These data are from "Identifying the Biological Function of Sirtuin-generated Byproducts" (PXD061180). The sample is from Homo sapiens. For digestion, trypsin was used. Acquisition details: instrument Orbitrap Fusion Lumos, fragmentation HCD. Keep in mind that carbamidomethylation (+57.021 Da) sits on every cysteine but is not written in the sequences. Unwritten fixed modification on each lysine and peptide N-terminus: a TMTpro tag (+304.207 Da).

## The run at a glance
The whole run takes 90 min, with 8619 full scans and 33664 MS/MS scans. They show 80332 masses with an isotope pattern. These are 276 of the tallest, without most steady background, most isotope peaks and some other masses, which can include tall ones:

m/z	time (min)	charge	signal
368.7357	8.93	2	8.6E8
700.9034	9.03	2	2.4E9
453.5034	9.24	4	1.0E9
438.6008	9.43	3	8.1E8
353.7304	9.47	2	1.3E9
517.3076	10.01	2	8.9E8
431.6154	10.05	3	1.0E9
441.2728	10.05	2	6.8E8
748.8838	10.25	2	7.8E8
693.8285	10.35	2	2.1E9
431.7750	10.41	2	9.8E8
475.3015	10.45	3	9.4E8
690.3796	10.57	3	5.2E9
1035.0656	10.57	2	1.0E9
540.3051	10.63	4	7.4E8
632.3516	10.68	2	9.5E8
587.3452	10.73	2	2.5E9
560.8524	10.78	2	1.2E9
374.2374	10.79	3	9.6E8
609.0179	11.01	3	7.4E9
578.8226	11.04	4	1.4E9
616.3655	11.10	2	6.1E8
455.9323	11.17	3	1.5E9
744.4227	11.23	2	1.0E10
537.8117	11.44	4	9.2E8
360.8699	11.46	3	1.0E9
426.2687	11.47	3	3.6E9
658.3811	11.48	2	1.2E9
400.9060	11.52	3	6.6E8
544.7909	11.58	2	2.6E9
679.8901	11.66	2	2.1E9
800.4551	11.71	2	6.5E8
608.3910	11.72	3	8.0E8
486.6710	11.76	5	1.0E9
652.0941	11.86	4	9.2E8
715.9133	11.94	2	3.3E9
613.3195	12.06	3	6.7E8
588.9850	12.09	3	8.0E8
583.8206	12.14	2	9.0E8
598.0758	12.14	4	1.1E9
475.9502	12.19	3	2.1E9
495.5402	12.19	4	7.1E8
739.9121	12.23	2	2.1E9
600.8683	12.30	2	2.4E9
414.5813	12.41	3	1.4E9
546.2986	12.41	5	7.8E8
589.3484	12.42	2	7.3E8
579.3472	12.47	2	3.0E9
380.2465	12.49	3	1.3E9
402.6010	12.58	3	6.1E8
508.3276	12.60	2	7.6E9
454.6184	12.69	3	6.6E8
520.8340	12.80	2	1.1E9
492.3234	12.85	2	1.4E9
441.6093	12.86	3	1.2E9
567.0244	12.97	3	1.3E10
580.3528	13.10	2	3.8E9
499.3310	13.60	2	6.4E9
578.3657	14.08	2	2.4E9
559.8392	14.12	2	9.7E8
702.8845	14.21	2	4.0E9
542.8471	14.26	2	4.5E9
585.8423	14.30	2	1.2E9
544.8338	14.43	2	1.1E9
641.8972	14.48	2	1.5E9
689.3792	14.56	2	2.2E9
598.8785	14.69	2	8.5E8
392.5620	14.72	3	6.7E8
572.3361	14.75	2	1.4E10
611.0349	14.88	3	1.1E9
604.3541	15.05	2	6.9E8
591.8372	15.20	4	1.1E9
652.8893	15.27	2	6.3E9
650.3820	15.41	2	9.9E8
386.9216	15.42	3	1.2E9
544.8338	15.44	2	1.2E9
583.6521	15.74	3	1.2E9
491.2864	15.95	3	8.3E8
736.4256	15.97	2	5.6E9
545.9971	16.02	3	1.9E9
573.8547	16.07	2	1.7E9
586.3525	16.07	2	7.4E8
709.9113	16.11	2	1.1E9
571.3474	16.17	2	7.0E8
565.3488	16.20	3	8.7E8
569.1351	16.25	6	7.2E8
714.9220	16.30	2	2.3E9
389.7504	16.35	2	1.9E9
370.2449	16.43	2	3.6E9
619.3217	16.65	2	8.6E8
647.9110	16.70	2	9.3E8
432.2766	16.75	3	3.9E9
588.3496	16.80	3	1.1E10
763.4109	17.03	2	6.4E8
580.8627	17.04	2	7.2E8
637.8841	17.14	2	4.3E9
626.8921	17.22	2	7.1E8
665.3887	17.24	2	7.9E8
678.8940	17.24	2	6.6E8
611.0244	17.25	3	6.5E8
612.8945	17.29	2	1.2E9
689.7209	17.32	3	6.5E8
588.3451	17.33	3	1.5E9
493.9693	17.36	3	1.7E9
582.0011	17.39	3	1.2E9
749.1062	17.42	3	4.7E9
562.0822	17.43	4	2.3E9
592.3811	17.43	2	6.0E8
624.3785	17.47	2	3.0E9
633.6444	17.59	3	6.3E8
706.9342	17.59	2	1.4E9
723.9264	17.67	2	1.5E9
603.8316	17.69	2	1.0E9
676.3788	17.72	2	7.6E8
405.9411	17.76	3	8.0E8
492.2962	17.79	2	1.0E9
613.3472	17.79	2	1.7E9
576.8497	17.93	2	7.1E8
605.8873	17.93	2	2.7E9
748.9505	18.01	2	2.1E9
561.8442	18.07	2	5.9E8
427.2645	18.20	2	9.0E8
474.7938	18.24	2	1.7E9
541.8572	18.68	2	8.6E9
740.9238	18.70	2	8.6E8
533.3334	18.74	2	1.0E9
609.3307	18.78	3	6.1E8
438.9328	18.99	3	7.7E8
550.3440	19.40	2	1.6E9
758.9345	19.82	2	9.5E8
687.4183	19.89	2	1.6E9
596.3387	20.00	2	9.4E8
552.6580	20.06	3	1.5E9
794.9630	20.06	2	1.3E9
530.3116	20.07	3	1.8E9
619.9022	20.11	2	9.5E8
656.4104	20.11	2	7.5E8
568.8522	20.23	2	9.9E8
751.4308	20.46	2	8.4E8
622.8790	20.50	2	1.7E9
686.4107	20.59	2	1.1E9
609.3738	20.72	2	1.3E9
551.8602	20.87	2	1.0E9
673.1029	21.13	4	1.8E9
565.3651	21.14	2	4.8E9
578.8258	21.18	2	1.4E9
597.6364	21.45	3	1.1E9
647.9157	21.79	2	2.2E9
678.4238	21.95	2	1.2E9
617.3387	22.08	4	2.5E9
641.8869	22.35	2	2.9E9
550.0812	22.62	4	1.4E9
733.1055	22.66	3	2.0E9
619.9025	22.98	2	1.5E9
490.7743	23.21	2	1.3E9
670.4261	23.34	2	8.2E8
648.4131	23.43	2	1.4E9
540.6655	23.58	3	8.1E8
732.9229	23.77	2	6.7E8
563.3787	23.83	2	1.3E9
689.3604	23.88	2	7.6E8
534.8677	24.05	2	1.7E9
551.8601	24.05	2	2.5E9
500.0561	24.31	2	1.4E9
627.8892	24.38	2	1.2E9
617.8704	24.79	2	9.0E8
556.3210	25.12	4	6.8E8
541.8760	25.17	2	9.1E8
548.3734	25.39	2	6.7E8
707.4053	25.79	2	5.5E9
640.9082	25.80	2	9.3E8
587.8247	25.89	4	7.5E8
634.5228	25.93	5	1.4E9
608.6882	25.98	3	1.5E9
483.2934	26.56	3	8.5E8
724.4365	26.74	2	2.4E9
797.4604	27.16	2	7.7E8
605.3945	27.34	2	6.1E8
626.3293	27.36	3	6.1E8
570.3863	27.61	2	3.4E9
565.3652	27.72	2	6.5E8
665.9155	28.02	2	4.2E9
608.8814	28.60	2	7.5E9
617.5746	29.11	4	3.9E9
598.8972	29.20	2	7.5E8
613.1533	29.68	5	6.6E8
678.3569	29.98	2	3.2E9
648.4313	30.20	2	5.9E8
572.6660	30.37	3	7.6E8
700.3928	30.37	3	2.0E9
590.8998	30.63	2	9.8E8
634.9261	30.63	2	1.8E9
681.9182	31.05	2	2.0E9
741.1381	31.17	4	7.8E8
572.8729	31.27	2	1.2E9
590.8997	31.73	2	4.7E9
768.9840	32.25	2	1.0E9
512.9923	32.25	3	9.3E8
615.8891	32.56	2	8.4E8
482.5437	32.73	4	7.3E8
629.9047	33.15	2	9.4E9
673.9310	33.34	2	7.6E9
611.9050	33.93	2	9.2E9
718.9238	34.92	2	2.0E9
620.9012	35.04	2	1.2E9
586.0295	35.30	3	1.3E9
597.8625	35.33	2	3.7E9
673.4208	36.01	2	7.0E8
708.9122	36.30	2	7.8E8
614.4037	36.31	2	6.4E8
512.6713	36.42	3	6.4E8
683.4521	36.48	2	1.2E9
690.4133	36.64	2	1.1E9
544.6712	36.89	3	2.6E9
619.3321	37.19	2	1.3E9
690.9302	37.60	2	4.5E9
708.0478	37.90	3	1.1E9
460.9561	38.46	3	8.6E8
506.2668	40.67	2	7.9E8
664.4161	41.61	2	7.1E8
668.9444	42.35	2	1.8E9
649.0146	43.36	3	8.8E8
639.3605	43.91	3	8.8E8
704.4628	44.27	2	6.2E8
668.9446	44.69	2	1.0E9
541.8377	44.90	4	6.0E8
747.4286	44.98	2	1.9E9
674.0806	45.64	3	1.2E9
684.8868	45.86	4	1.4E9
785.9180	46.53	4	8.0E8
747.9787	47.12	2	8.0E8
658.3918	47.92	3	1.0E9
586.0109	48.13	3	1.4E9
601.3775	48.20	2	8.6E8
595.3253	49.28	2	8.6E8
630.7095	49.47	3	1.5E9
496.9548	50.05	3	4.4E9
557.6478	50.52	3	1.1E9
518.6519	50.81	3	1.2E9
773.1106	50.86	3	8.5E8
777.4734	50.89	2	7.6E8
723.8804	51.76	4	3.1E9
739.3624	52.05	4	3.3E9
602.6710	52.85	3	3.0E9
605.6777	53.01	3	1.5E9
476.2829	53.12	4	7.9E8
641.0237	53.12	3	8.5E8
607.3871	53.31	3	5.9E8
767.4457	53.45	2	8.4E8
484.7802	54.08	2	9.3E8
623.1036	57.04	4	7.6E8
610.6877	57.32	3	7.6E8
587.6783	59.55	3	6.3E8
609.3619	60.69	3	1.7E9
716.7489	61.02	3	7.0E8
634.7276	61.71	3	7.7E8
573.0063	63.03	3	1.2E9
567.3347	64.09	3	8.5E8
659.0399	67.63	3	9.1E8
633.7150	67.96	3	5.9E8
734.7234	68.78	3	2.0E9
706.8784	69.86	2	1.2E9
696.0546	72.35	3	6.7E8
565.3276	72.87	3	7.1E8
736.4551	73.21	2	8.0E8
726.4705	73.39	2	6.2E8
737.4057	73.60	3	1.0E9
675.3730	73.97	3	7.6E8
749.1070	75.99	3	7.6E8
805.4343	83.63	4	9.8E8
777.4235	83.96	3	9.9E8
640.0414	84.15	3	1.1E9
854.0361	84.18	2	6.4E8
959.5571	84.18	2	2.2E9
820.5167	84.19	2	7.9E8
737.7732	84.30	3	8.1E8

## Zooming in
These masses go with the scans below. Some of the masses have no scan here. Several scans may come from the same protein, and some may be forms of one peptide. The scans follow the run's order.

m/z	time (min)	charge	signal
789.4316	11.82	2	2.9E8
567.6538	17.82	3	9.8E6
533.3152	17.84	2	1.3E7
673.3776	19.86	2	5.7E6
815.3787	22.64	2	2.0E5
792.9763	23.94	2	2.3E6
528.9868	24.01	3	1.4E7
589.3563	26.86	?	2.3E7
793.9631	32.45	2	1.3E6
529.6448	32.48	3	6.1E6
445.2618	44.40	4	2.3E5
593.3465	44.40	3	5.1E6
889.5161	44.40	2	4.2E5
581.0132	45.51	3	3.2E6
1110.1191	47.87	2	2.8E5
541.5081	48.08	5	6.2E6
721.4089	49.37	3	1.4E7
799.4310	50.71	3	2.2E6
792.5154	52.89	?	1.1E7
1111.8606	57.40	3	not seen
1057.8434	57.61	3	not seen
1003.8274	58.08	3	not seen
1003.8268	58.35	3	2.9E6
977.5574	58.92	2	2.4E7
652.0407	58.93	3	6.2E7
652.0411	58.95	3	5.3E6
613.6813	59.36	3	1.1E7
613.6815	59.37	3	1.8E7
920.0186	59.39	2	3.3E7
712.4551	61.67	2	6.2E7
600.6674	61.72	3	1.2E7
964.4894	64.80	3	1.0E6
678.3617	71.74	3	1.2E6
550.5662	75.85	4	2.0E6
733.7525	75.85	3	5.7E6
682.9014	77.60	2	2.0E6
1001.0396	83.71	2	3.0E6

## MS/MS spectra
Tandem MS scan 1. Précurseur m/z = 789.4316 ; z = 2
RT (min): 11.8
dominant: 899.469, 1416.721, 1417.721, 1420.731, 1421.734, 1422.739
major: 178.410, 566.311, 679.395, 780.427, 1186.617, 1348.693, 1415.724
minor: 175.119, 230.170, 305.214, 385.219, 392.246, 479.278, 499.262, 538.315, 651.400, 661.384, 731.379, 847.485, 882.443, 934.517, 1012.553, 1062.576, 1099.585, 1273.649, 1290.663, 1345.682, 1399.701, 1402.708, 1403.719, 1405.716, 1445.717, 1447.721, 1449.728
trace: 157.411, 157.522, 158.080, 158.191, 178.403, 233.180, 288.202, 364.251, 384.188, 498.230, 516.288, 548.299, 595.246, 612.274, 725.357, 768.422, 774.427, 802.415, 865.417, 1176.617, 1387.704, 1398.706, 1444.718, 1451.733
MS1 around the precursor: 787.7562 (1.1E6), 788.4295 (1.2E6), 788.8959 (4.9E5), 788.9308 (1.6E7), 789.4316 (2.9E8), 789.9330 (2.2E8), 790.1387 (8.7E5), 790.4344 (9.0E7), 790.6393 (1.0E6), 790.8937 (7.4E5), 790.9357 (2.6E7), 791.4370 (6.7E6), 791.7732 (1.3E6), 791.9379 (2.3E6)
Assignment: SSSLPASQNNLR - 0.99
Marked peaks: y1 at 175.119; y2 at 288.202; cleaved tag at 305.214; a1 at 364.251; internal PASQ at 384.188; y3-NH3 at 385.219; b1 at 392.246; b2 at 479.278; internal PASQN at 498.230; y4-NH3 at 499.262; y4 at 516.288; a3 at 538.315; b3-H2O at 548.299; b3 at 566.311; internal PASQNN at 612.274; a4 at 651.400; b4-H2O at 661.384; b4 at 679.395; y6 at 731.379; precursor-H2O^2 at 780.427; y7 at 802.415; b6 at 847.485; y8-NH3 at 882.443; y8 at 899.469; b7 at 934.517; y9 at 1012.553; b8 at 1062.576; y10 at 1099.585; b9 at 1176.617; y11 at 1186.617; b10 at 1290.663

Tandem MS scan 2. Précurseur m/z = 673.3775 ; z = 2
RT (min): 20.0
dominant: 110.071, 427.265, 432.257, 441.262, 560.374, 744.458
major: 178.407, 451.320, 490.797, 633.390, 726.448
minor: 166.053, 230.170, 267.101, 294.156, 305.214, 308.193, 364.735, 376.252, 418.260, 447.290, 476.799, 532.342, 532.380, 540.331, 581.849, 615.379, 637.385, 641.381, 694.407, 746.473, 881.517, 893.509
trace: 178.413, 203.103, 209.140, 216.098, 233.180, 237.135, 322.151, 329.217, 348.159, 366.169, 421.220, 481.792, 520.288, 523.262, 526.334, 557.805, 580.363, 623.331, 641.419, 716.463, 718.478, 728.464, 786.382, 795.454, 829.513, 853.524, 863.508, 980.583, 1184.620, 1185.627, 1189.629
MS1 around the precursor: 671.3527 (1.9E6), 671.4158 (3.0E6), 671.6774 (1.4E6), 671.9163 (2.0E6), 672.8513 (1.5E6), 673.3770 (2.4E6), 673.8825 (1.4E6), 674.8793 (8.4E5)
Assignment: AALPSHVVTM(ox) - 0.99
Marked peaks: imm(H) at 110.071; y1 at 166.053; y2-CH4SO at 203.103; internal HV-CO at 209.140; internal HV at 237.135; y2 at 267.101; cleaved tag at 305.214; internal PSH at 322.151; y3-H2O at 348.159; y3 at 366.169; b1 at 376.252; internal PSHV at 421.220; b6-H2O^2 at 432.257; b6^2 at 441.262; b2 at 447.290; b7-H2O^2 at 481.792; b7^2 at 490.797; internal PSHVV at 520.288; a3 at 532.380; b8^2 at 540.331; b3 at 560.374; b9-H2O^2 at 581.849; precursor-CH4SO^2 at 641.381; a5 at 716.463; b5-H2O at 726.448; b5 at 744.458; y7 at 786.382; a6 at 853.524; b6-H2O at 863.508; b6 at 881.517; b7 at 980.583

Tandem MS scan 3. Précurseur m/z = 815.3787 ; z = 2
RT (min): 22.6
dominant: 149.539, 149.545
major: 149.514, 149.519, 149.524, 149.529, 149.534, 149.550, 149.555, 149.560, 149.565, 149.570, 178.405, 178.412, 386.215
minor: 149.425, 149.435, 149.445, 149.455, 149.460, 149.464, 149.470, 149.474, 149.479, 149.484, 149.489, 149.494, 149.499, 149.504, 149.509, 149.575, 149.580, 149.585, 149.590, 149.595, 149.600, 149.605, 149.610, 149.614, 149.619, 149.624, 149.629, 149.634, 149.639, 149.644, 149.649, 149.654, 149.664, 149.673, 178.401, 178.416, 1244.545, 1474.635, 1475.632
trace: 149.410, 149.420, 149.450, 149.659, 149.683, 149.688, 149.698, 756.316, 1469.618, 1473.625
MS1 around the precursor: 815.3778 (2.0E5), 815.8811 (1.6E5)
Assignment: unidentified

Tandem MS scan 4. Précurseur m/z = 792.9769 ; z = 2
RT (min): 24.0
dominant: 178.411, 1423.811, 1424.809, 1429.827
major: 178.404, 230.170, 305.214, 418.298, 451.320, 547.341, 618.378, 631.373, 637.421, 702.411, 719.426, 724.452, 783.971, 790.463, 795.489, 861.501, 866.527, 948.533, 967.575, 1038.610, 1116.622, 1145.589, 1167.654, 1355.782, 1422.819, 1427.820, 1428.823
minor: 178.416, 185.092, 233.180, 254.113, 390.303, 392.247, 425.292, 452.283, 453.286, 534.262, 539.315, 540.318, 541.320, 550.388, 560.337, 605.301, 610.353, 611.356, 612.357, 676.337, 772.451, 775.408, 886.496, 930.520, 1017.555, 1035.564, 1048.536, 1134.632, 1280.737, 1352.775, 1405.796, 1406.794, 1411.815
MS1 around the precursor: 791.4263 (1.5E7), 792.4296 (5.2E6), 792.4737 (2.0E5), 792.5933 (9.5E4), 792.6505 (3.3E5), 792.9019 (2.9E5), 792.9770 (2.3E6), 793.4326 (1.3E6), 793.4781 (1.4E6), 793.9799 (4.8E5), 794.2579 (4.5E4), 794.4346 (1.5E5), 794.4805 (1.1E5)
Assignment: LEATAASSVK - 0.99
Marked peaks: cleaved tag at 305.214; a1 at 390.303; b1 at 418.298; y1 at 451.320; b2 at 547.341; y2 at 550.388; b3 at 618.378; y3 at 637.421; b4 at 719.426; y4 at 724.452; b5-H2O at 772.451; precursor-H2O^2 at 783.971; b5 at 790.463; y5 at 795.489; b6 at 861.501; y6 at 866.527; b7-H2O at 930.520; b7 at 948.533; y7 at 967.575; b8-H2O at 1017.555; b8 at 1035.564; y8 at 1038.610; b9-H2O at 1116.622; b9 at 1134.632; y9 at 1167.654

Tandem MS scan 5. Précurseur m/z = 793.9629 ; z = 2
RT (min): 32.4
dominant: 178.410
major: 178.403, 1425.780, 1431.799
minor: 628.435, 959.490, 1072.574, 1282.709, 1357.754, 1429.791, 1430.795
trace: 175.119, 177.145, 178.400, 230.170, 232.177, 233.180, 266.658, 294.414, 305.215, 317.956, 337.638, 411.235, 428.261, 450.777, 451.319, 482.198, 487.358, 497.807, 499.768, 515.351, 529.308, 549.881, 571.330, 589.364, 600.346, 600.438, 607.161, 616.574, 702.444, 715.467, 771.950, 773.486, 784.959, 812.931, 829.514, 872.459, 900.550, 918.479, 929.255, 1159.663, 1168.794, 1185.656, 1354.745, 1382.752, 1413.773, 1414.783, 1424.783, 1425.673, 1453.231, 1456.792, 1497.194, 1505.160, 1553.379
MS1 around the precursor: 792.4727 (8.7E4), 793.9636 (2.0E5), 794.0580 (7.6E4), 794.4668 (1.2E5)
Assignment: PLLSNASATPVGR - 0.99
Marked peaks: y1 at 175.119; cleaved tag at 305.215; y4-NH3 at 411.235; y4 at 428.261; a2 at 487.358; b2 at 515.351; y5 at 529.308; y6 at 600.346; a3 at 600.438; b3 at 628.435; b4 at 715.467; precursor-H2O^2 at 784.959; b5 at 829.514; y9 at 872.459; b6 at 900.550; y10 at 959.490; y11 at 1072.574; b9 at 1159.663; y12 at 1185.656

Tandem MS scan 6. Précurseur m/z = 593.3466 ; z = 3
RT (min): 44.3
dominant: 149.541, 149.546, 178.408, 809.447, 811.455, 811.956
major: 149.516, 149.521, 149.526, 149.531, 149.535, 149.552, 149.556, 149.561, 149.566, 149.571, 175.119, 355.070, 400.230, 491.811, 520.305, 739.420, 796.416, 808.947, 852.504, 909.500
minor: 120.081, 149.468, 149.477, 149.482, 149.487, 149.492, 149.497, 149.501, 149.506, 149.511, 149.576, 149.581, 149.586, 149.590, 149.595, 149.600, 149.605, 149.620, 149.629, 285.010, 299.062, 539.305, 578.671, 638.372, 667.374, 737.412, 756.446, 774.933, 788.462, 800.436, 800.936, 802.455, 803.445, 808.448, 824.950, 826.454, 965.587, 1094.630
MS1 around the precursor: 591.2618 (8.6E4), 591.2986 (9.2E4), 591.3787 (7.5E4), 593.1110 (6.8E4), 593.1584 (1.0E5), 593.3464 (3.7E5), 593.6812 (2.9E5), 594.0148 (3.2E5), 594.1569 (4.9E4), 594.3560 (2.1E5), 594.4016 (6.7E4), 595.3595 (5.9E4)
Assignment: NTFELITVRPQR - 0.99
Marked peaks: imm(F) at 120.081; y1 at 175.119; y3 at 400.230; y8^2 at 491.811; b2 at 520.305; y4-NH3 at 539.305; y5-NH3 at 638.372; b3 at 667.374; y6-NH3 at 739.420; y6 at 756.446; b4 at 796.416; b11^2 at 802.455; y7-NH3 at 852.504; b5 at 909.500; y8-NH3 at 965.587; y9-NH3 at 1094.630

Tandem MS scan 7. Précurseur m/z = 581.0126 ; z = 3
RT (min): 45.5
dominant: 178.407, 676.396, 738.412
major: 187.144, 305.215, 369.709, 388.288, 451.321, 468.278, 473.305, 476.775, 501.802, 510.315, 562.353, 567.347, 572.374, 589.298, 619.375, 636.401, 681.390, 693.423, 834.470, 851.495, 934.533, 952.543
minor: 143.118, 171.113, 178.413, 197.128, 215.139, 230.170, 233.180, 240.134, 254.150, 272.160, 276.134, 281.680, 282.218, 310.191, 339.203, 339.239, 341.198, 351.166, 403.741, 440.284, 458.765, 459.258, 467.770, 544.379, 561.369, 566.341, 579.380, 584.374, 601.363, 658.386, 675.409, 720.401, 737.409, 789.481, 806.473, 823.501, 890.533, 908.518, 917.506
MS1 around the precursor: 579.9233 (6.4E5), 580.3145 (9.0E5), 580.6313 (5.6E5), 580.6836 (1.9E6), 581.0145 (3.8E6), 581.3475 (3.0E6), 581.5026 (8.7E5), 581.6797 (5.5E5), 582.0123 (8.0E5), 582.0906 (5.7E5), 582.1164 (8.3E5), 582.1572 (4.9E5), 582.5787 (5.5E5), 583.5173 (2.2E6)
Assignment: SAFAGLGPREK - 0.90
Marked peaks: internal FAG at 276.134; y2-H2O^2 at 281.680; cleaved tag at 305.215; y1 at 451.321; y2-H2O at 562.353; y8^2 at 566.341; b4 at 681.390; b5-H2O at 720.401; b5 at 738.412; a6 at 823.501; b6 at 851.495; y5 at 890.533; b7 at 908.518

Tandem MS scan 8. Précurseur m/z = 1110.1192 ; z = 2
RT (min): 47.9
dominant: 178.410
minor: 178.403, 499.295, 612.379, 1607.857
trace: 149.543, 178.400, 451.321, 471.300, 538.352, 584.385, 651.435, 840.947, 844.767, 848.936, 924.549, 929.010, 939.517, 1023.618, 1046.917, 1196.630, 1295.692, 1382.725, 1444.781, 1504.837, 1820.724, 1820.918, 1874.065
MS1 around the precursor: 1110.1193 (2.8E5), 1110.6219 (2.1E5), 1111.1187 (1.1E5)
Assignment: GHIPTEEQVSWLSK - 0.99
Marked peaks: y1 at 451.321; a2 at 471.300; b2 at 499.295; y2 at 538.352; a3 at 584.385; b3 at 612.379; y3 at 651.435; y5 at 924.549; b6 at 939.517; y6 at 1023.618; b8 at 1196.630; b9 at 1295.692; b10 at 1382.725; y11 at 1607.857

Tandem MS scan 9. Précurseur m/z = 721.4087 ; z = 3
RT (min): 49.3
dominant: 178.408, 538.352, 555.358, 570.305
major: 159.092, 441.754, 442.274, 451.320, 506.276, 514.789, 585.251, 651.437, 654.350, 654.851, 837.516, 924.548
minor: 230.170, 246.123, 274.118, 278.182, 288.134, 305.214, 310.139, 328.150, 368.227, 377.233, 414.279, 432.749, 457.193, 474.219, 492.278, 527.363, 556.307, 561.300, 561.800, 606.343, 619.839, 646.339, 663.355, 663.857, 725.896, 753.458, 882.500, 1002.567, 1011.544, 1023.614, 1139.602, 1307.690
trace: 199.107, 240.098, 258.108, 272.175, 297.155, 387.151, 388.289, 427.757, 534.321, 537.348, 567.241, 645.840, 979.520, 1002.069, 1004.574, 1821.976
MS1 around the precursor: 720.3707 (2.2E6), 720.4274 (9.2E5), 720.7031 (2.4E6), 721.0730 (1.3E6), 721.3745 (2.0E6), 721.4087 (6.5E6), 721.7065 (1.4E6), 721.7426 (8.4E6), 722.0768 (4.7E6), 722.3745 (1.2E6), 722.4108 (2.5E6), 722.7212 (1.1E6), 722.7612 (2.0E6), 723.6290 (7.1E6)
Relative to scan 8, the neutral mass is about 57.02 Da lighter. Recurring here: scan 8's y1, y2, y3, y5 and y6. Shifted by that mass: that scan's b2 to 442.274 (b1 here), b3 to 555.358 (b2 here), b6 to 882.500 (b5 here), b8 to 1139.602 (b7 here).
Assignment: HIPTEEQVSWLSK - 0.99
Marked peaks: imm(W) at 159.092; internal PT at 199.107; internal EQ-H2O at 240.098; internal SW-CO at 246.123; internal EQ at 258.108; internal SW at 274.118; b2^2 at 278.182; cleaved tag at 305.214; internal PTE-H2O at 310.139; internal PTE at 328.150; b4-H2O^2 at 368.227; b4^2 at 377.233; internal EEQ at 387.151; a1 at 414.279; b5-H2O^2 at 432.749; b5^2 at 441.754; b1 at 442.274; y1 at 451.320; internal PTEE at 457.193; b6^2 at 506.276; a2 at 527.363; b2-H2O at 537.348; y2 at 538.352; b2 at 555.358; b7-H2O^2 at 561.300; b7^2 at 570.305; internal PTEEQ at 585.251; b8^2 at 619.839; y3 at 651.437; b9-H2O^2 at 654.350; b9-H2O^2 13C at 654.851; b9^2 at 663.355; b9^2 13C at 663.857; b4 at 753.458; y4 at 837.516; b5 at 882.500; y5 at 924.548; b6 at 1011.544; y6 at 1023.614; b7 at 1139.602; b9-H2O at 1307.690

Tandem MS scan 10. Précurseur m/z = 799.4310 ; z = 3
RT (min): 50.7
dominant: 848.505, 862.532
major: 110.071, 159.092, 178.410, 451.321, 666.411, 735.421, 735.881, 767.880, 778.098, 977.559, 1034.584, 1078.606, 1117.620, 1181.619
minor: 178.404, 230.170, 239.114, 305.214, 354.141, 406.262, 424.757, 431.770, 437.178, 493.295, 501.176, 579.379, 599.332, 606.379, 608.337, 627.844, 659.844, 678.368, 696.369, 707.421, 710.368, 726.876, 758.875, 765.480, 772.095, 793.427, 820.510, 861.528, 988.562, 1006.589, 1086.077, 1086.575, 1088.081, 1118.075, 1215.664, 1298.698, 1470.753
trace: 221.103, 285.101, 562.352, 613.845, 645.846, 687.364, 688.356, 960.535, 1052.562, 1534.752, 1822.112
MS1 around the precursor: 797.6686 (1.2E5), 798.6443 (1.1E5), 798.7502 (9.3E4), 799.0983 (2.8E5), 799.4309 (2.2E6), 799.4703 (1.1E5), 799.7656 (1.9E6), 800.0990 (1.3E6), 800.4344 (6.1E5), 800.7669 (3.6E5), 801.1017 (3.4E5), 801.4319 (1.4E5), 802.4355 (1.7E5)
Assignment: TSLELWM(ox)HTDPVSQK - 0.99
Marked peaks: imm(H) at 110.071; imm(W) at 159.092; internal HT-H2O at 221.103; internal HT at 239.114; internal M(ox)H at 285.101; cleaved tag at 305.214; internal HTD at 354.141; b1 at 406.262; y5^2 at 431.770; y1 at 451.321; b2 at 493.295; internal M(ox)HTD at 501.176; y2-NH3 at 562.352; y2 at 579.379; y8-H2O^2 at 599.332; b3 at 606.379; y8^2 at 608.337; b8^2 at 659.844; y3 at 666.411; b9^2 at 710.368; b4 at 735.421; b10-H2O^2 at 758.875; y4 at 765.480; b10^2 at 767.880; precursor-CH4SO^3 at 778.098; precursor-H2O^3 at 793.427; a5 at 820.510; b5 at 848.505; y5 at 862.532; y6-NH3 at 960.535; y6 at 977.559; a6 at 1006.589; b6 at 1034.584; y7 at 1078.606; b7-CH4SO at 1117.620; b7 at 1181.619; y8 at 1215.664; y9-CH4SO at 1298.698; b10-CH4SO at 1470.753; b10 at 1534.752

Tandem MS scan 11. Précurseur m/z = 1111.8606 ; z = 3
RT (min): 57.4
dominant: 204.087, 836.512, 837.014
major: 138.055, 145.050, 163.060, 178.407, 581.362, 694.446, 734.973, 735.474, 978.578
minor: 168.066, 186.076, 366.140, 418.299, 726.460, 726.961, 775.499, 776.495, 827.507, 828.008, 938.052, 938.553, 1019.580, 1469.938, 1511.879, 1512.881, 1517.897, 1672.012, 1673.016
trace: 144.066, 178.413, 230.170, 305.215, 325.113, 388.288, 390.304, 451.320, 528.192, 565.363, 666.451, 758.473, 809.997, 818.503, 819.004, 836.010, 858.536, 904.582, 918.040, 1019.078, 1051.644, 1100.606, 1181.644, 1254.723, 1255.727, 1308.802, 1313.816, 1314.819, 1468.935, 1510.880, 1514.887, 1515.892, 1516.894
Assignment: IYIPLN(HexNAc2Hex9)K - 0.90
Marked peaks: oxonium HexNAc fragment at 138.055; oxonium HexNAc fragment at 144.066; oxonium HexNAc-2H2O at 168.066; oxonium HexNAc-H2O at 186.076; oxonium HexNAc at 204.087; cleaved tag at 305.215; oxonium HexHexNAc at 366.140; a1 at 390.304; b1 at 418.299; y1 at 451.320; oxonium Hex2HexNAc at 528.192; y2 at 565.363; b2 at 581.362; a3 at 666.451; b3 at 694.446; Y0^2 at 734.973; Y0^2 13C at 735.474; y4-NH3 at 758.473; y4 at 775.499; Y1^2 at 836.512; Y1^2 13C at 837.014; b5 at 904.582; Y2^2 at 938.052; Y2^2 13C at 938.553; Y3^2 at 1019.078; y6 at 1051.644; Y0 at 1468.935; Y0 13C at 1469.938; Y1 at 1672.012; Y1 13C at 1673.016

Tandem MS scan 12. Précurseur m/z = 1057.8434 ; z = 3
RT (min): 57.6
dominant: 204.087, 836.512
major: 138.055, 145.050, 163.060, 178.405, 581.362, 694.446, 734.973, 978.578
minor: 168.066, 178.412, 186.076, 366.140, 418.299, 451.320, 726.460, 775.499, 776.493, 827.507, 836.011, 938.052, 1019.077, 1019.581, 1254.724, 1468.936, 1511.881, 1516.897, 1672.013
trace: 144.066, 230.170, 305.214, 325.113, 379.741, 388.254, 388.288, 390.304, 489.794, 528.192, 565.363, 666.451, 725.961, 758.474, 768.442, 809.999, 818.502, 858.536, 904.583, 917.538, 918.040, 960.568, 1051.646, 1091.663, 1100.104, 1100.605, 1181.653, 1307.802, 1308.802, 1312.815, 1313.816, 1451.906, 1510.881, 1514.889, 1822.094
Assignment: IYIPLN(HexNAc2Hex8)K - 0.90
Marked peaks: oxonium HexNAc fragment at 138.055; oxonium HexNAc fragment at 144.066; oxonium HexNAc-2H2O at 168.066; oxonium HexNAc-H2O at 186.076; oxonium HexNAc at 204.087; cleaved tag at 305.214; oxonium HexHexNAc at 366.140; y4-NH3^2 at 379.741; y4^2 at 388.254; a1 at 390.304; b1 at 418.299; y1 at 451.320; oxonium Hex2HexNAc at 528.192; y2 at 565.363; b2 at 581.362; a3 at 666.451; b3 at 694.446; Y0^2 at 734.973; y4-NH3 at 758.474; y4 at 775.499; Y1^2 at 836.512; b5 at 904.583; Y2^2 at 938.052; Y3^2 at 1019.077; Y3^2 13C at 1019.581; y6 at 1051.646; Y4^2 at 1100.104; Y4^2 13C at 1100.605; Y0 at 1468.936; Y1 at 1672.013

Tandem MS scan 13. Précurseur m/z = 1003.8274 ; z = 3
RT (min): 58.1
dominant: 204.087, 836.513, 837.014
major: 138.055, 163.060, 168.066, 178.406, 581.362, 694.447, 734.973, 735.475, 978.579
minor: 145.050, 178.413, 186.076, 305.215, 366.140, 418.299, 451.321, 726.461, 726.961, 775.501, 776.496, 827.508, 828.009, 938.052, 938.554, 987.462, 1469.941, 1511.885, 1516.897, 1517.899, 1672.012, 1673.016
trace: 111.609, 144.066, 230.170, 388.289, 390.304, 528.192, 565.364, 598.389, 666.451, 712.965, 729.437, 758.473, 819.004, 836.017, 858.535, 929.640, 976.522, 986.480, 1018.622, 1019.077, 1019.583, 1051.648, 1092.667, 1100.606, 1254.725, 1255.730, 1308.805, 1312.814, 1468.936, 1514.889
Assignment: IYIPLN(HexNAc2Hex7)K - 0.90
Marked peaks: oxonium HexNAc fragment at 138.055; oxonium HexNAc fragment at 144.066; oxonium HexNAc-2H2O at 168.066; oxonium HexNAc-H2O at 186.076; oxonium HexNAc at 204.087; cleaved tag at 305.215; oxonium HexHexNAc at 366.140; a1 at 390.304; b1 at 418.299; y1 at 451.321; oxonium Hex2HexNAc at 528.192; y2 at 565.364; b2 at 581.362; a3 at 666.451; b3 at 694.447; Y0^2 at 734.973; Y0^2 13C at 735.475; y4-NH3 at 758.473; y4 at 775.501; Y1^2 at 836.513; Y1^2 13C at 837.014; Y2^2 at 938.052; Y2^2 13C at 938.554; b6 at 1018.622; Y3^2 at 1019.077; Y3^2 13C at 1019.583; y6 at 1051.648; Y0 at 1468.936; Y0 13C at 1469.941; Y1 at 1672.012; Y1 13C at 1673.016

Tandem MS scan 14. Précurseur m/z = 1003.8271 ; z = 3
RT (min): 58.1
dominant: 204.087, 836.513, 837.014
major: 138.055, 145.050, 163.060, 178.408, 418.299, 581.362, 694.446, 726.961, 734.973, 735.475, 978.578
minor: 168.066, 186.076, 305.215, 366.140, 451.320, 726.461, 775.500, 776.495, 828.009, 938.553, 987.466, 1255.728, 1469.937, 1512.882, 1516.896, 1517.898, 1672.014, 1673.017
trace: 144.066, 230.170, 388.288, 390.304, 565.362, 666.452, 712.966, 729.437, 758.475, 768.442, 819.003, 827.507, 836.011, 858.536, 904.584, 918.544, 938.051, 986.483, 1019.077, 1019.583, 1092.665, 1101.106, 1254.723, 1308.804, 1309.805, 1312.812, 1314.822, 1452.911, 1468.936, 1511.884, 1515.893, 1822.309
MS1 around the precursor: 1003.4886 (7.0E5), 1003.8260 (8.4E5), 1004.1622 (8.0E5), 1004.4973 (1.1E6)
Assignment: IYIPLN(HexNAc2Hex7)K - 0.90
Marked peaks: oxonium HexNAc fragment at 138.055; oxonium HexNAc fragment at 144.066; oxonium HexNAc-2H2O at 168.066; oxonium HexNAc-H2O at 186.076; oxonium HexNAc at 204.087; cleaved tag at 305.215; oxonium HexHexNAc at 366.140; a1 at 390.304; b1 at 418.299; y1 at 451.320; y2 at 565.362; b2 at 581.362; a3 at 666.452; b3 at 694.446; Y0^2 at 734.973; Y0^2 13C at 735.475; y4-NH3 at 758.475; y4 at 775.500; Y1^2 at 836.513; Y1^2 13C at 837.014; b5 at 904.584; Y2^2 at 938.051; Y3^2 at 1019.077; Y3^2 13C at 1019.583; Y0 at 1468.936; Y0 13C at 1469.937; Y1 at 1672.014; Y1 13C at 1673.017

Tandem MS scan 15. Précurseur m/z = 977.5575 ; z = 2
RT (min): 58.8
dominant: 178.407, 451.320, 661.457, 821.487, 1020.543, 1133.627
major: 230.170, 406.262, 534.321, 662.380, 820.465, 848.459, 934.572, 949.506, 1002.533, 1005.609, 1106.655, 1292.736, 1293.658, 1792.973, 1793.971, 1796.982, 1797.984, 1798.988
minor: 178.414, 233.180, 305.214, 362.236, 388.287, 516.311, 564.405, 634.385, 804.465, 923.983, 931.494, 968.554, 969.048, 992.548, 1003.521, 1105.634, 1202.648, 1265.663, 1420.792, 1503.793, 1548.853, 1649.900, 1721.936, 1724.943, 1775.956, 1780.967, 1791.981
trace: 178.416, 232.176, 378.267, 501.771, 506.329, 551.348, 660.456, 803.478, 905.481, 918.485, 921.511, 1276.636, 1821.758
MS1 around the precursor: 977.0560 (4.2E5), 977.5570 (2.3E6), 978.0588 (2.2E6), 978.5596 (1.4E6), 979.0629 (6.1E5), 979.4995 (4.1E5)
Assignment: TQQWTAICPLK - 0.99
Marked peaks: cleaved tag at 305.214; a1 at 378.267; b1 at 406.262; y1 at 451.320; a2 at 506.329; b2-H2O at 516.311; b2 at 534.321; y2 at 564.405; a3 at 634.385; y3 at 661.457; b3 at 662.380; y4-H2O at 803.478; y4-NH3 at 804.465; a4 at 820.465; y4 at 821.487; b4 at 848.459; a5 at 921.511; b5-H2O at 931.494; y5 at 934.572; b5 at 949.506; precursor-H2O^2 at 968.554; precursor-NH3^2 at 969.048; a6 at 992.548; b6-H2O at 1002.533; b6-NH3 at 1003.521; y6 at 1005.609; b6 at 1020.543; a7 at 1105.634; y7 at 1106.655; b7 at 1133.627; a8 at 1265.663; b8-NH3 at 1276.636; y8 at 1292.736; b8 at 1293.658; y9 at 1420.792; b10 at 1503.793; y10 at 1548.853

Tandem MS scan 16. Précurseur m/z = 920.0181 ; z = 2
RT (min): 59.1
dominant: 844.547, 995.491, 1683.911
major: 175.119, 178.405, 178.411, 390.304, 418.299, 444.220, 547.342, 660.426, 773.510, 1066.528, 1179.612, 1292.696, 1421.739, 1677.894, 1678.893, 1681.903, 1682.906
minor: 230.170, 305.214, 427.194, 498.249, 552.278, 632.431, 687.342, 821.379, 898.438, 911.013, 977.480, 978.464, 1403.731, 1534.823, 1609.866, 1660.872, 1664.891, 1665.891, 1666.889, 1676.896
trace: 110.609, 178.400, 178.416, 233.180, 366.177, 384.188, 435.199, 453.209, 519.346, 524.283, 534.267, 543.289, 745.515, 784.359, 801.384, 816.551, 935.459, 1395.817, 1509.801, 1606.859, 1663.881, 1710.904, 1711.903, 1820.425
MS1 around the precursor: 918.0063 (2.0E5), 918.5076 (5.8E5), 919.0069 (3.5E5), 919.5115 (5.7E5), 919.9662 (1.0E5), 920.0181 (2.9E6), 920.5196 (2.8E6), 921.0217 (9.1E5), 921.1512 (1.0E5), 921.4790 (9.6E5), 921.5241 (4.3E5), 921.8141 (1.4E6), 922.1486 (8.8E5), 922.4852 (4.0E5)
Assignment: IEILAPPNGSVPGDR - 0.99
Marked peaks: y1 at 175.119; cleaved tag at 305.214; internal PPNG at 366.177; a1 at 390.304; b1 at 418.299; y4-NH3 at 427.194; y4 at 444.220; internal PPNGS at 453.209; y10^2 at 498.249; a2 at 519.346; y5 at 543.289; b2 at 547.342; internal PPNGSV at 552.278; a3 at 632.431; b3 at 660.426; y7 at 687.342; a4 at 745.515; b4 at 773.510; y8-NH3 at 784.359; y8 at 801.384; a5 at 816.551; b5 at 844.547; y9 at 898.438; precursor-H2O^2 at 911.013; y10-H2O at 977.480; y10-NH3 at 978.464; y10 at 995.491; y11 at 1066.528; y12 at 1179.612; y13 at 1292.696; b11 at 1395.817; y14-H2O at 1403.731; y14 at 1421.739

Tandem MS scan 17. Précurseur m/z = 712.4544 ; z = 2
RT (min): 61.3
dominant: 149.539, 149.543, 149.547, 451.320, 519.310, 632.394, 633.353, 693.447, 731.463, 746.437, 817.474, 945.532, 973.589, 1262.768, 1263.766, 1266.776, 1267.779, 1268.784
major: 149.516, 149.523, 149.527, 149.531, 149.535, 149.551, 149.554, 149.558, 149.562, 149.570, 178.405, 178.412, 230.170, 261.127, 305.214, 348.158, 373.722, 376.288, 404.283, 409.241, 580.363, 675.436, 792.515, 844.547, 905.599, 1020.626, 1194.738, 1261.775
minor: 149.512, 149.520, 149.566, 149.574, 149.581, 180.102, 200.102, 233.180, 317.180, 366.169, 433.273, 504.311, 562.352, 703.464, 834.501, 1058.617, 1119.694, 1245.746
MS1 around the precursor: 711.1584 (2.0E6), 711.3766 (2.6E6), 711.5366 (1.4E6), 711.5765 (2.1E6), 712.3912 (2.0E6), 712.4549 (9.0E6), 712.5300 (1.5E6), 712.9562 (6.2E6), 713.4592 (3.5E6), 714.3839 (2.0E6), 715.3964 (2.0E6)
Assignment: VDLVLEK - 0.99
Marked peaks: cleaved tag at 305.214; a1 at 376.288; b1 at 404.283; y1 at 451.320; b2 at 519.310; y2-H2O at 562.352; y2 at 580.363; b3 at 632.394; y3-H2O at 675.436; y3 at 693.447; a4 at 703.464; b4 at 731.463; y4 at 792.515; b5 at 844.547; y5 at 905.599; b6 at 973.589; y6 at 1020.626

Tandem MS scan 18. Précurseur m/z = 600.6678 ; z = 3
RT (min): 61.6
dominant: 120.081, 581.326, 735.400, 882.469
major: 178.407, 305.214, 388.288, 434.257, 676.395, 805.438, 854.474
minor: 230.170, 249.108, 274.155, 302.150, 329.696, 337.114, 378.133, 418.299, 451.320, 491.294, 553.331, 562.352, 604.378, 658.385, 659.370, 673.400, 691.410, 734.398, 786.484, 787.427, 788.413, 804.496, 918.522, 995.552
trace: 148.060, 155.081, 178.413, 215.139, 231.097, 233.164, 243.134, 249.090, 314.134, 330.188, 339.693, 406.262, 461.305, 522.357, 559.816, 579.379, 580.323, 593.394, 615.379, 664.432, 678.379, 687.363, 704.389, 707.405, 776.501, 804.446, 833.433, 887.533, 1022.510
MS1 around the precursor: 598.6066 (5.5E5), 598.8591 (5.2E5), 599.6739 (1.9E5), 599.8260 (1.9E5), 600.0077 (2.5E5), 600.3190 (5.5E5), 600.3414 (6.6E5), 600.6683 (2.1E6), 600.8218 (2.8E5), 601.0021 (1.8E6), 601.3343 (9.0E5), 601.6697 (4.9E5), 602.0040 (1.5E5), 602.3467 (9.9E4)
Assignment: EFPGFLEN(-nh3)QK - 0.70
Marked peaks: imm(F) at 120.081; internal PG at 155.081; internal LE-CO at 215.139; internal LE at 243.134; internal FPG at 302.150; cleaved tag at 305.214; y3-NH3^2 at 330.188; a1 at 406.262; b1 at 434.257; y1 at 451.320; a2 at 553.331; y2-NH3 at 562.352; y2 at 579.379; b2 at 581.326; y3-H2O at 658.385; y3-NH3 at 659.370; y3 at 676.395; b3 at 678.379; a4 at 707.405; b4 at 735.400; y4-H2O at 787.427; y4-NH3 at 788.413; y4 at 805.438; a5 at 854.474; b5 at 882.469; y5 at 918.522; b6 at 995.552

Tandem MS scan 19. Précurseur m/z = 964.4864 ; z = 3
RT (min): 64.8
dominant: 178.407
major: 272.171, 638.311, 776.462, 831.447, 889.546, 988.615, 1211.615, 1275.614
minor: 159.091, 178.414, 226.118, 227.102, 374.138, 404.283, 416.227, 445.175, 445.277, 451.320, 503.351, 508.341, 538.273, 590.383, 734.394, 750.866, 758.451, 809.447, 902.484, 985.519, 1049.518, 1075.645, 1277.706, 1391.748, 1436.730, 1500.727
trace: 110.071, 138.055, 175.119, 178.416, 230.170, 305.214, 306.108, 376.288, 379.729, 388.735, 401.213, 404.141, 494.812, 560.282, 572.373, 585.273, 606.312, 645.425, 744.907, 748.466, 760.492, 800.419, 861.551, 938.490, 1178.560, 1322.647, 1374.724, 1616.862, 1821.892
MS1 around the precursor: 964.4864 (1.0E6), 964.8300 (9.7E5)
Assignment: VVSWLVSSDNPQPEM(ox)APPVHEPR - 0.90
Marked peaks: imm(H) at 110.071; imm(W) at 159.091; y1 at 175.119; internal PQ at 226.118; internal PE at 227.102; y2 at 272.171; cleaved tag at 305.214; internal PEM(ox) at 374.138; a1 at 376.288; y3 at 401.213; internal SSDN at 404.141; b1 at 404.283; y7^2 at 416.227; internal PEM(ox)A at 445.175; b2 at 503.351; y4 at 538.273; internal PPVHE at 560.282; b3-H2O at 572.373; b3 at 590.383; y11-CH4SO^2 at 606.312; y11^2 at 638.311; y6 at 734.394; a4 at 748.466; y13^2 at 750.866; b4-H2O at 758.451; b4 at 776.462; y7 at 831.447; a5 at 861.551; b5 at 889.546; y8 at 902.484; y9-CH4SO at 985.519; b6 at 988.615; y9 at 1049.518; b7 at 1075.645; y10 at 1178.560; y11-CH4SO at 1211.615; y11 at 1275.614; b9 at 1277.706; b10-NH3 at 1374.724; b10 at 1391.748; y13-CH4SO at 1436.730; y13 at 1500.727; b12 at 1616.862

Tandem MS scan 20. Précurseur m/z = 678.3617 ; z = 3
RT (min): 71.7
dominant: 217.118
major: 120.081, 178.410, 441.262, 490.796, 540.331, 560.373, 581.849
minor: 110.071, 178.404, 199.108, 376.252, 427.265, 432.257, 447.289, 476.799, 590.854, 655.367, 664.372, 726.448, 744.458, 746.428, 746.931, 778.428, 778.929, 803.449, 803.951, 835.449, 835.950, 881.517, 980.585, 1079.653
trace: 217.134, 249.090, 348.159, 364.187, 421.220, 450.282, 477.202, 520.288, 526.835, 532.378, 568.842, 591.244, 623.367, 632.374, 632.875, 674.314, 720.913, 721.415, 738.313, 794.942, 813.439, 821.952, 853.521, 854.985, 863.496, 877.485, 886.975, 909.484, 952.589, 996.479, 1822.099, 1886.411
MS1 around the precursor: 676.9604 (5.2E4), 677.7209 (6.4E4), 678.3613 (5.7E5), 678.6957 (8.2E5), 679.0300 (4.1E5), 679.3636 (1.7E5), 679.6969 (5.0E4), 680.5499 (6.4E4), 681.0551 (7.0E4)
Compared with scan 2, the neutral mass is about 687.32 Da heavier. Shared peaks include scan 2's b2, b3, b5, b6, b6^2, b7, b7^2 and b8^2.
Assignment: AALPSHVVTM(ox)LDNFPT - 0.99
Marked peaks: imm(H) at 110.071; imm(F) at 120.081; y2-H2O at 199.108; y2 at 217.118; internal TM(ox) at 249.090; internal VTM(ox) at 348.159; y3 at 364.187; b1 at 376.252; internal PSHV at 421.220; b6-H2O^2 at 432.257; b6^2 at 441.262; b2 at 447.289; internal TM(ox)LD at 477.202; b7^2 at 490.796; internal PSHVV at 520.288; a3 at 532.378; b8^2 at 540.331; b3 at 560.373; b9-H2O^2 at 581.849; b9^2 at 590.854; b10-H2O^2 at 655.367; b10^2 at 664.372; b11^2 at 720.913; b11^2 13C at 721.415; b5-H2O at 726.448; b5 at 744.458; b12^2 at 778.428; b12^2 13C at 778.929; b13^2 at 835.449; b13^2 13C at 835.950; a6 at 853.521; b6 at 881.517; a7 at 952.589; b7 at 980.585; b8 at 1079.653

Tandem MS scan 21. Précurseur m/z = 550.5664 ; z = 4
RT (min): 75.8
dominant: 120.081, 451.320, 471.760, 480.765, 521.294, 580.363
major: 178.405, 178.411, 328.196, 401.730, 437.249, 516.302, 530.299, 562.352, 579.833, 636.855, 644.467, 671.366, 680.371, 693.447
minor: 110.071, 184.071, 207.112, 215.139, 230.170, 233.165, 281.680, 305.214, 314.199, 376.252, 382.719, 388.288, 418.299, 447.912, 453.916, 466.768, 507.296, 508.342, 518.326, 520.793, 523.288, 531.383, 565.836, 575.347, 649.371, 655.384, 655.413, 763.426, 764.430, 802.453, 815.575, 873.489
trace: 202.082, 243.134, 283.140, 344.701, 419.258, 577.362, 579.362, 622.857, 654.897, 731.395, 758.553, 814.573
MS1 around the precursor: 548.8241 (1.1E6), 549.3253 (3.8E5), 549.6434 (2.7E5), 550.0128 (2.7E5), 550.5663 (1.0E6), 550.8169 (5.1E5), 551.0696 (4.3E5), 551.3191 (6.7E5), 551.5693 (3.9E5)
Assignment: NVHFASVVNSFIEK - 0.99
Marked peaks: imm(H) at 110.071; imm(F) at 120.081; internal NS-H2O at 184.071; internal NS at 202.082; internal IE-CO at 215.139; internal IE at 243.134; y2-H2O^2 at 281.680; cleaved tag at 305.214; b3^2 at 328.196; b4^2 at 401.730; b1 at 419.258; b5^2 at 437.249; y1 at 451.320; b6-H2O^2 at 471.760; b6^2 at 480.765; b2 at 518.326; y6^2 at 521.294; b7^2 at 530.299; y2-H2O at 562.352; b8^2 at 579.833; y2 at 580.363; b9^2 at 636.855; b3 at 655.384; b10-H2O^2 at 671.366; b10^2 at 680.371; y3 at 693.447; y11-NH3^2 at 764.430; b4 at 802.453; b5 at 873.489

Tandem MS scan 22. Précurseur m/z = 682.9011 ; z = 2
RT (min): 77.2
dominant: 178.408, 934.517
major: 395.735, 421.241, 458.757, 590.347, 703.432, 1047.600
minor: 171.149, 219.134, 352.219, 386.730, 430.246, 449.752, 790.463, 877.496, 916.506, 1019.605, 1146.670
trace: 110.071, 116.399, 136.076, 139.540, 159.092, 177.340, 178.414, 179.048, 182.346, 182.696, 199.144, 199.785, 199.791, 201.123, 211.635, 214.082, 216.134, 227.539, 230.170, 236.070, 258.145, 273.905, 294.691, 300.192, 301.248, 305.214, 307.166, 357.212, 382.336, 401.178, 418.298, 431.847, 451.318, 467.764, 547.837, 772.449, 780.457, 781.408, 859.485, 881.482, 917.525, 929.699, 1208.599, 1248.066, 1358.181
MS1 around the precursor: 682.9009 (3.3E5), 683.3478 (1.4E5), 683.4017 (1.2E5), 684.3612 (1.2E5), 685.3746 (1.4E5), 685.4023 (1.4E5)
Assignment: GLDLSSGLVVT - 0.98
Marked peaks: internal VV-CO at 171.149; internal VV at 199.144; y2-H2O at 201.123; y2 at 219.134; internal SGL at 258.145; y3-H2O at 300.192; cleaved tag at 305.214; internal SGLV at 357.212; b3 at 590.347; b4 at 703.432; b5-H2O at 772.449; b5 at 790.463; b6-H2O at 859.485; b6 at 877.496; b7-H2O at 916.506; b7 at 934.517; a8 at 1019.605; b8 at 1047.600; b9 at 1146.670

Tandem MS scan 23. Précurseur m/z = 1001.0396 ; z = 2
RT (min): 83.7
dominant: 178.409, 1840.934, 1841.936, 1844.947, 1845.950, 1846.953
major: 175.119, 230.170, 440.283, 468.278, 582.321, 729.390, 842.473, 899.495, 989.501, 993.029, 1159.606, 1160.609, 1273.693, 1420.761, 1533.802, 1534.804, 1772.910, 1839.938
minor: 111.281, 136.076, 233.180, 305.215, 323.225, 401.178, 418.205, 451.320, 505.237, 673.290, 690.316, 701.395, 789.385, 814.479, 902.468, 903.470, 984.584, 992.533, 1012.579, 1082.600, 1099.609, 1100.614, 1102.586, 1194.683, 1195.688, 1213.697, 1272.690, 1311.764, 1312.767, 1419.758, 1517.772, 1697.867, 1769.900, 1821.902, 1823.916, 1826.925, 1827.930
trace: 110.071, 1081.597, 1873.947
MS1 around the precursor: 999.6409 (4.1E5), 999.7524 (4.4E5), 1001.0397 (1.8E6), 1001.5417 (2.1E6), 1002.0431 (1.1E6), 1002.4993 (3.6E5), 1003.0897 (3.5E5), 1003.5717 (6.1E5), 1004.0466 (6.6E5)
Assignment: YNFLGISIVGQSNER - 0.99
Marked peaks: imm(Y) at 136.076; y1 at 175.119; cleaved tag at 305.215; y3-NH3 at 401.178; y3 at 418.205; a1 at 440.283; b1 at 468.278; y4 at 505.237; b2 at 582.321; y6-NH3 at 673.290; y6 at 690.316; a3 at 701.395; b3 at 729.390; y7 at 789.385; a4 at 814.479; b4 at 842.473; b5 at 899.495; y8 at 902.468; y8 13C at 903.470; a6 at 984.584; y9 at 989.501; precursor-NH3^2 at 992.533; b6 at 1012.579; b7-H2O at 1081.597; b7 at 1099.609; b7 13C at 1100.614; y10 at 1102.586; y11 at 1159.606; y11 13C at 1160.609; b8-H2O at 1194.683; y12 at 1272.690; b9 at 1311.764; y13 at 1419.758; y14 at 1533.802

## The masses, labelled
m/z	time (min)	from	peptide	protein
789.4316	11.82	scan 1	SSSLPASQNNLR	ARL2BP
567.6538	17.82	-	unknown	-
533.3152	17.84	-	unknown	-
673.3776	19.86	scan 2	AALPSHVVTM(ox)	CS
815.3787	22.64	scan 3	unknown	-
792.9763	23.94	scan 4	LEATAASSVK	ANLN
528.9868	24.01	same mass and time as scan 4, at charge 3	LEATAASSVK	ANLN
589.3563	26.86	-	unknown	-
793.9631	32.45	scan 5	PLLSNASATPVGR	ANLN
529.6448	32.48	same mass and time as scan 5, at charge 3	PLLSNASATPVGR	ANLN
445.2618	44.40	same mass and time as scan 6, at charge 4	NTFELITVRPQR	ANLN
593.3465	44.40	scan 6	NTFELITVRPQR	ANLN
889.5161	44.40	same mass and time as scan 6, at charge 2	NTFELITVRPQR	ANLN
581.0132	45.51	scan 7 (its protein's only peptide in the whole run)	SAFAGLGPREK	COL2A1 (rests on one peptide)
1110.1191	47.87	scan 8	GHIPTEEQVSWLSK	CS
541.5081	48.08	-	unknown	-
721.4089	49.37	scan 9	HIPTEEQVSWLSK	CS
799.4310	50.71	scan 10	TSLELWM(ox)HTDPVSQK	NCSTN
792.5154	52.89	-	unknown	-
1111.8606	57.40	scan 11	IYIPLN(HexNAc2Hex9)K	NCSTN
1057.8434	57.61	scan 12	IYIPLN(HexNAc2Hex8)K	NCSTN
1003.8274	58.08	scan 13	IYIPLN(HexNAc2Hex7)K	NCSTN
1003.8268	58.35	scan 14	IYIPLN(HexNAc2Hex7)K	NCSTN
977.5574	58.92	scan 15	TQQWTAICPLK	GAN
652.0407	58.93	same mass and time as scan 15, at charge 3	TQQWTAICPLK	GAN
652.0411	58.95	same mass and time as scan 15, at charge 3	TQQWTAICPLK	GAN
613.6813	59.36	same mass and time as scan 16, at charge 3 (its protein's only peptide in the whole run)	IEILAPPNGSVPGDR	AIMP1 (rests on one peptide)
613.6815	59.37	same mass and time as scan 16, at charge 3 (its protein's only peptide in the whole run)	IEILAPPNGSVPGDR	AIMP1 (rests on one peptide)
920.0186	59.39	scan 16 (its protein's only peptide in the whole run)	IEILAPPNGSVPGDR	AIMP1 (rests on one peptide)
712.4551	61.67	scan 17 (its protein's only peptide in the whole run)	VDLVLEK	GM2A (rests on one peptide)
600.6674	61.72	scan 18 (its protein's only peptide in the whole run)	EFPGFLEN(-nh3)QK (uncertain)	S100A10, if the peptide is right (rests on one peptide)
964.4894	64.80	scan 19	VVSWLVSSDNPQPEM(ox)APPVHEPR	DVL2
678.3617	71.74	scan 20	AALPSHVVTM(ox)LDNFPT	CS
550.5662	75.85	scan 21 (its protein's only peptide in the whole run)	NVHFASVVNSFIEK	NUDT15 (rests on one peptide)
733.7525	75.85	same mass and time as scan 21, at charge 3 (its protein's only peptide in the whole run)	NVHFASVVNSFIEK	NUDT15 (rests on one peptide)
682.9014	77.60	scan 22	GLDLSSGLVVT	ARL2BP
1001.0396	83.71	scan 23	YNFLGISIVGQSNER	DVL2 (or a close relative)

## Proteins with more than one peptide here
- Scans 1 and 22: 2 peptides of ADP-ribosylation factor-like protein 2-binding protein (ARL2BP, Q9Y2Y0). These scans cover residues 136-146 and 151-162 of its 163 residues.
- Scans 2, 8, 9 and 20: 4 peptides of Citrate synthase, mitochondrial (CS, O75390). These scans cover residues 126-139 and 145-160 of its 466 residues.
- Scans 4, 5 and 6: 3 peptides of Anillin (ANLN, Q9NQW6). These scans cover residues 134-143, 186-198 and 1054-1065 of its 1124 residues.
- Scans 10, 11, 12, 13 and 14: 2 peptides of Nicastrin (NCSTN, Q92542). These scans cover residues 40-46 and 372-386 of its 709 residues.
- Scans 19 and 23: 2 peptides of Segment polarity protein dishevelled homolog DVL-2 (DVL2, O14641). These scans cover residues 85-107 and 275-289 of its 736 residues. 1 of the peptides could also come from a close relative.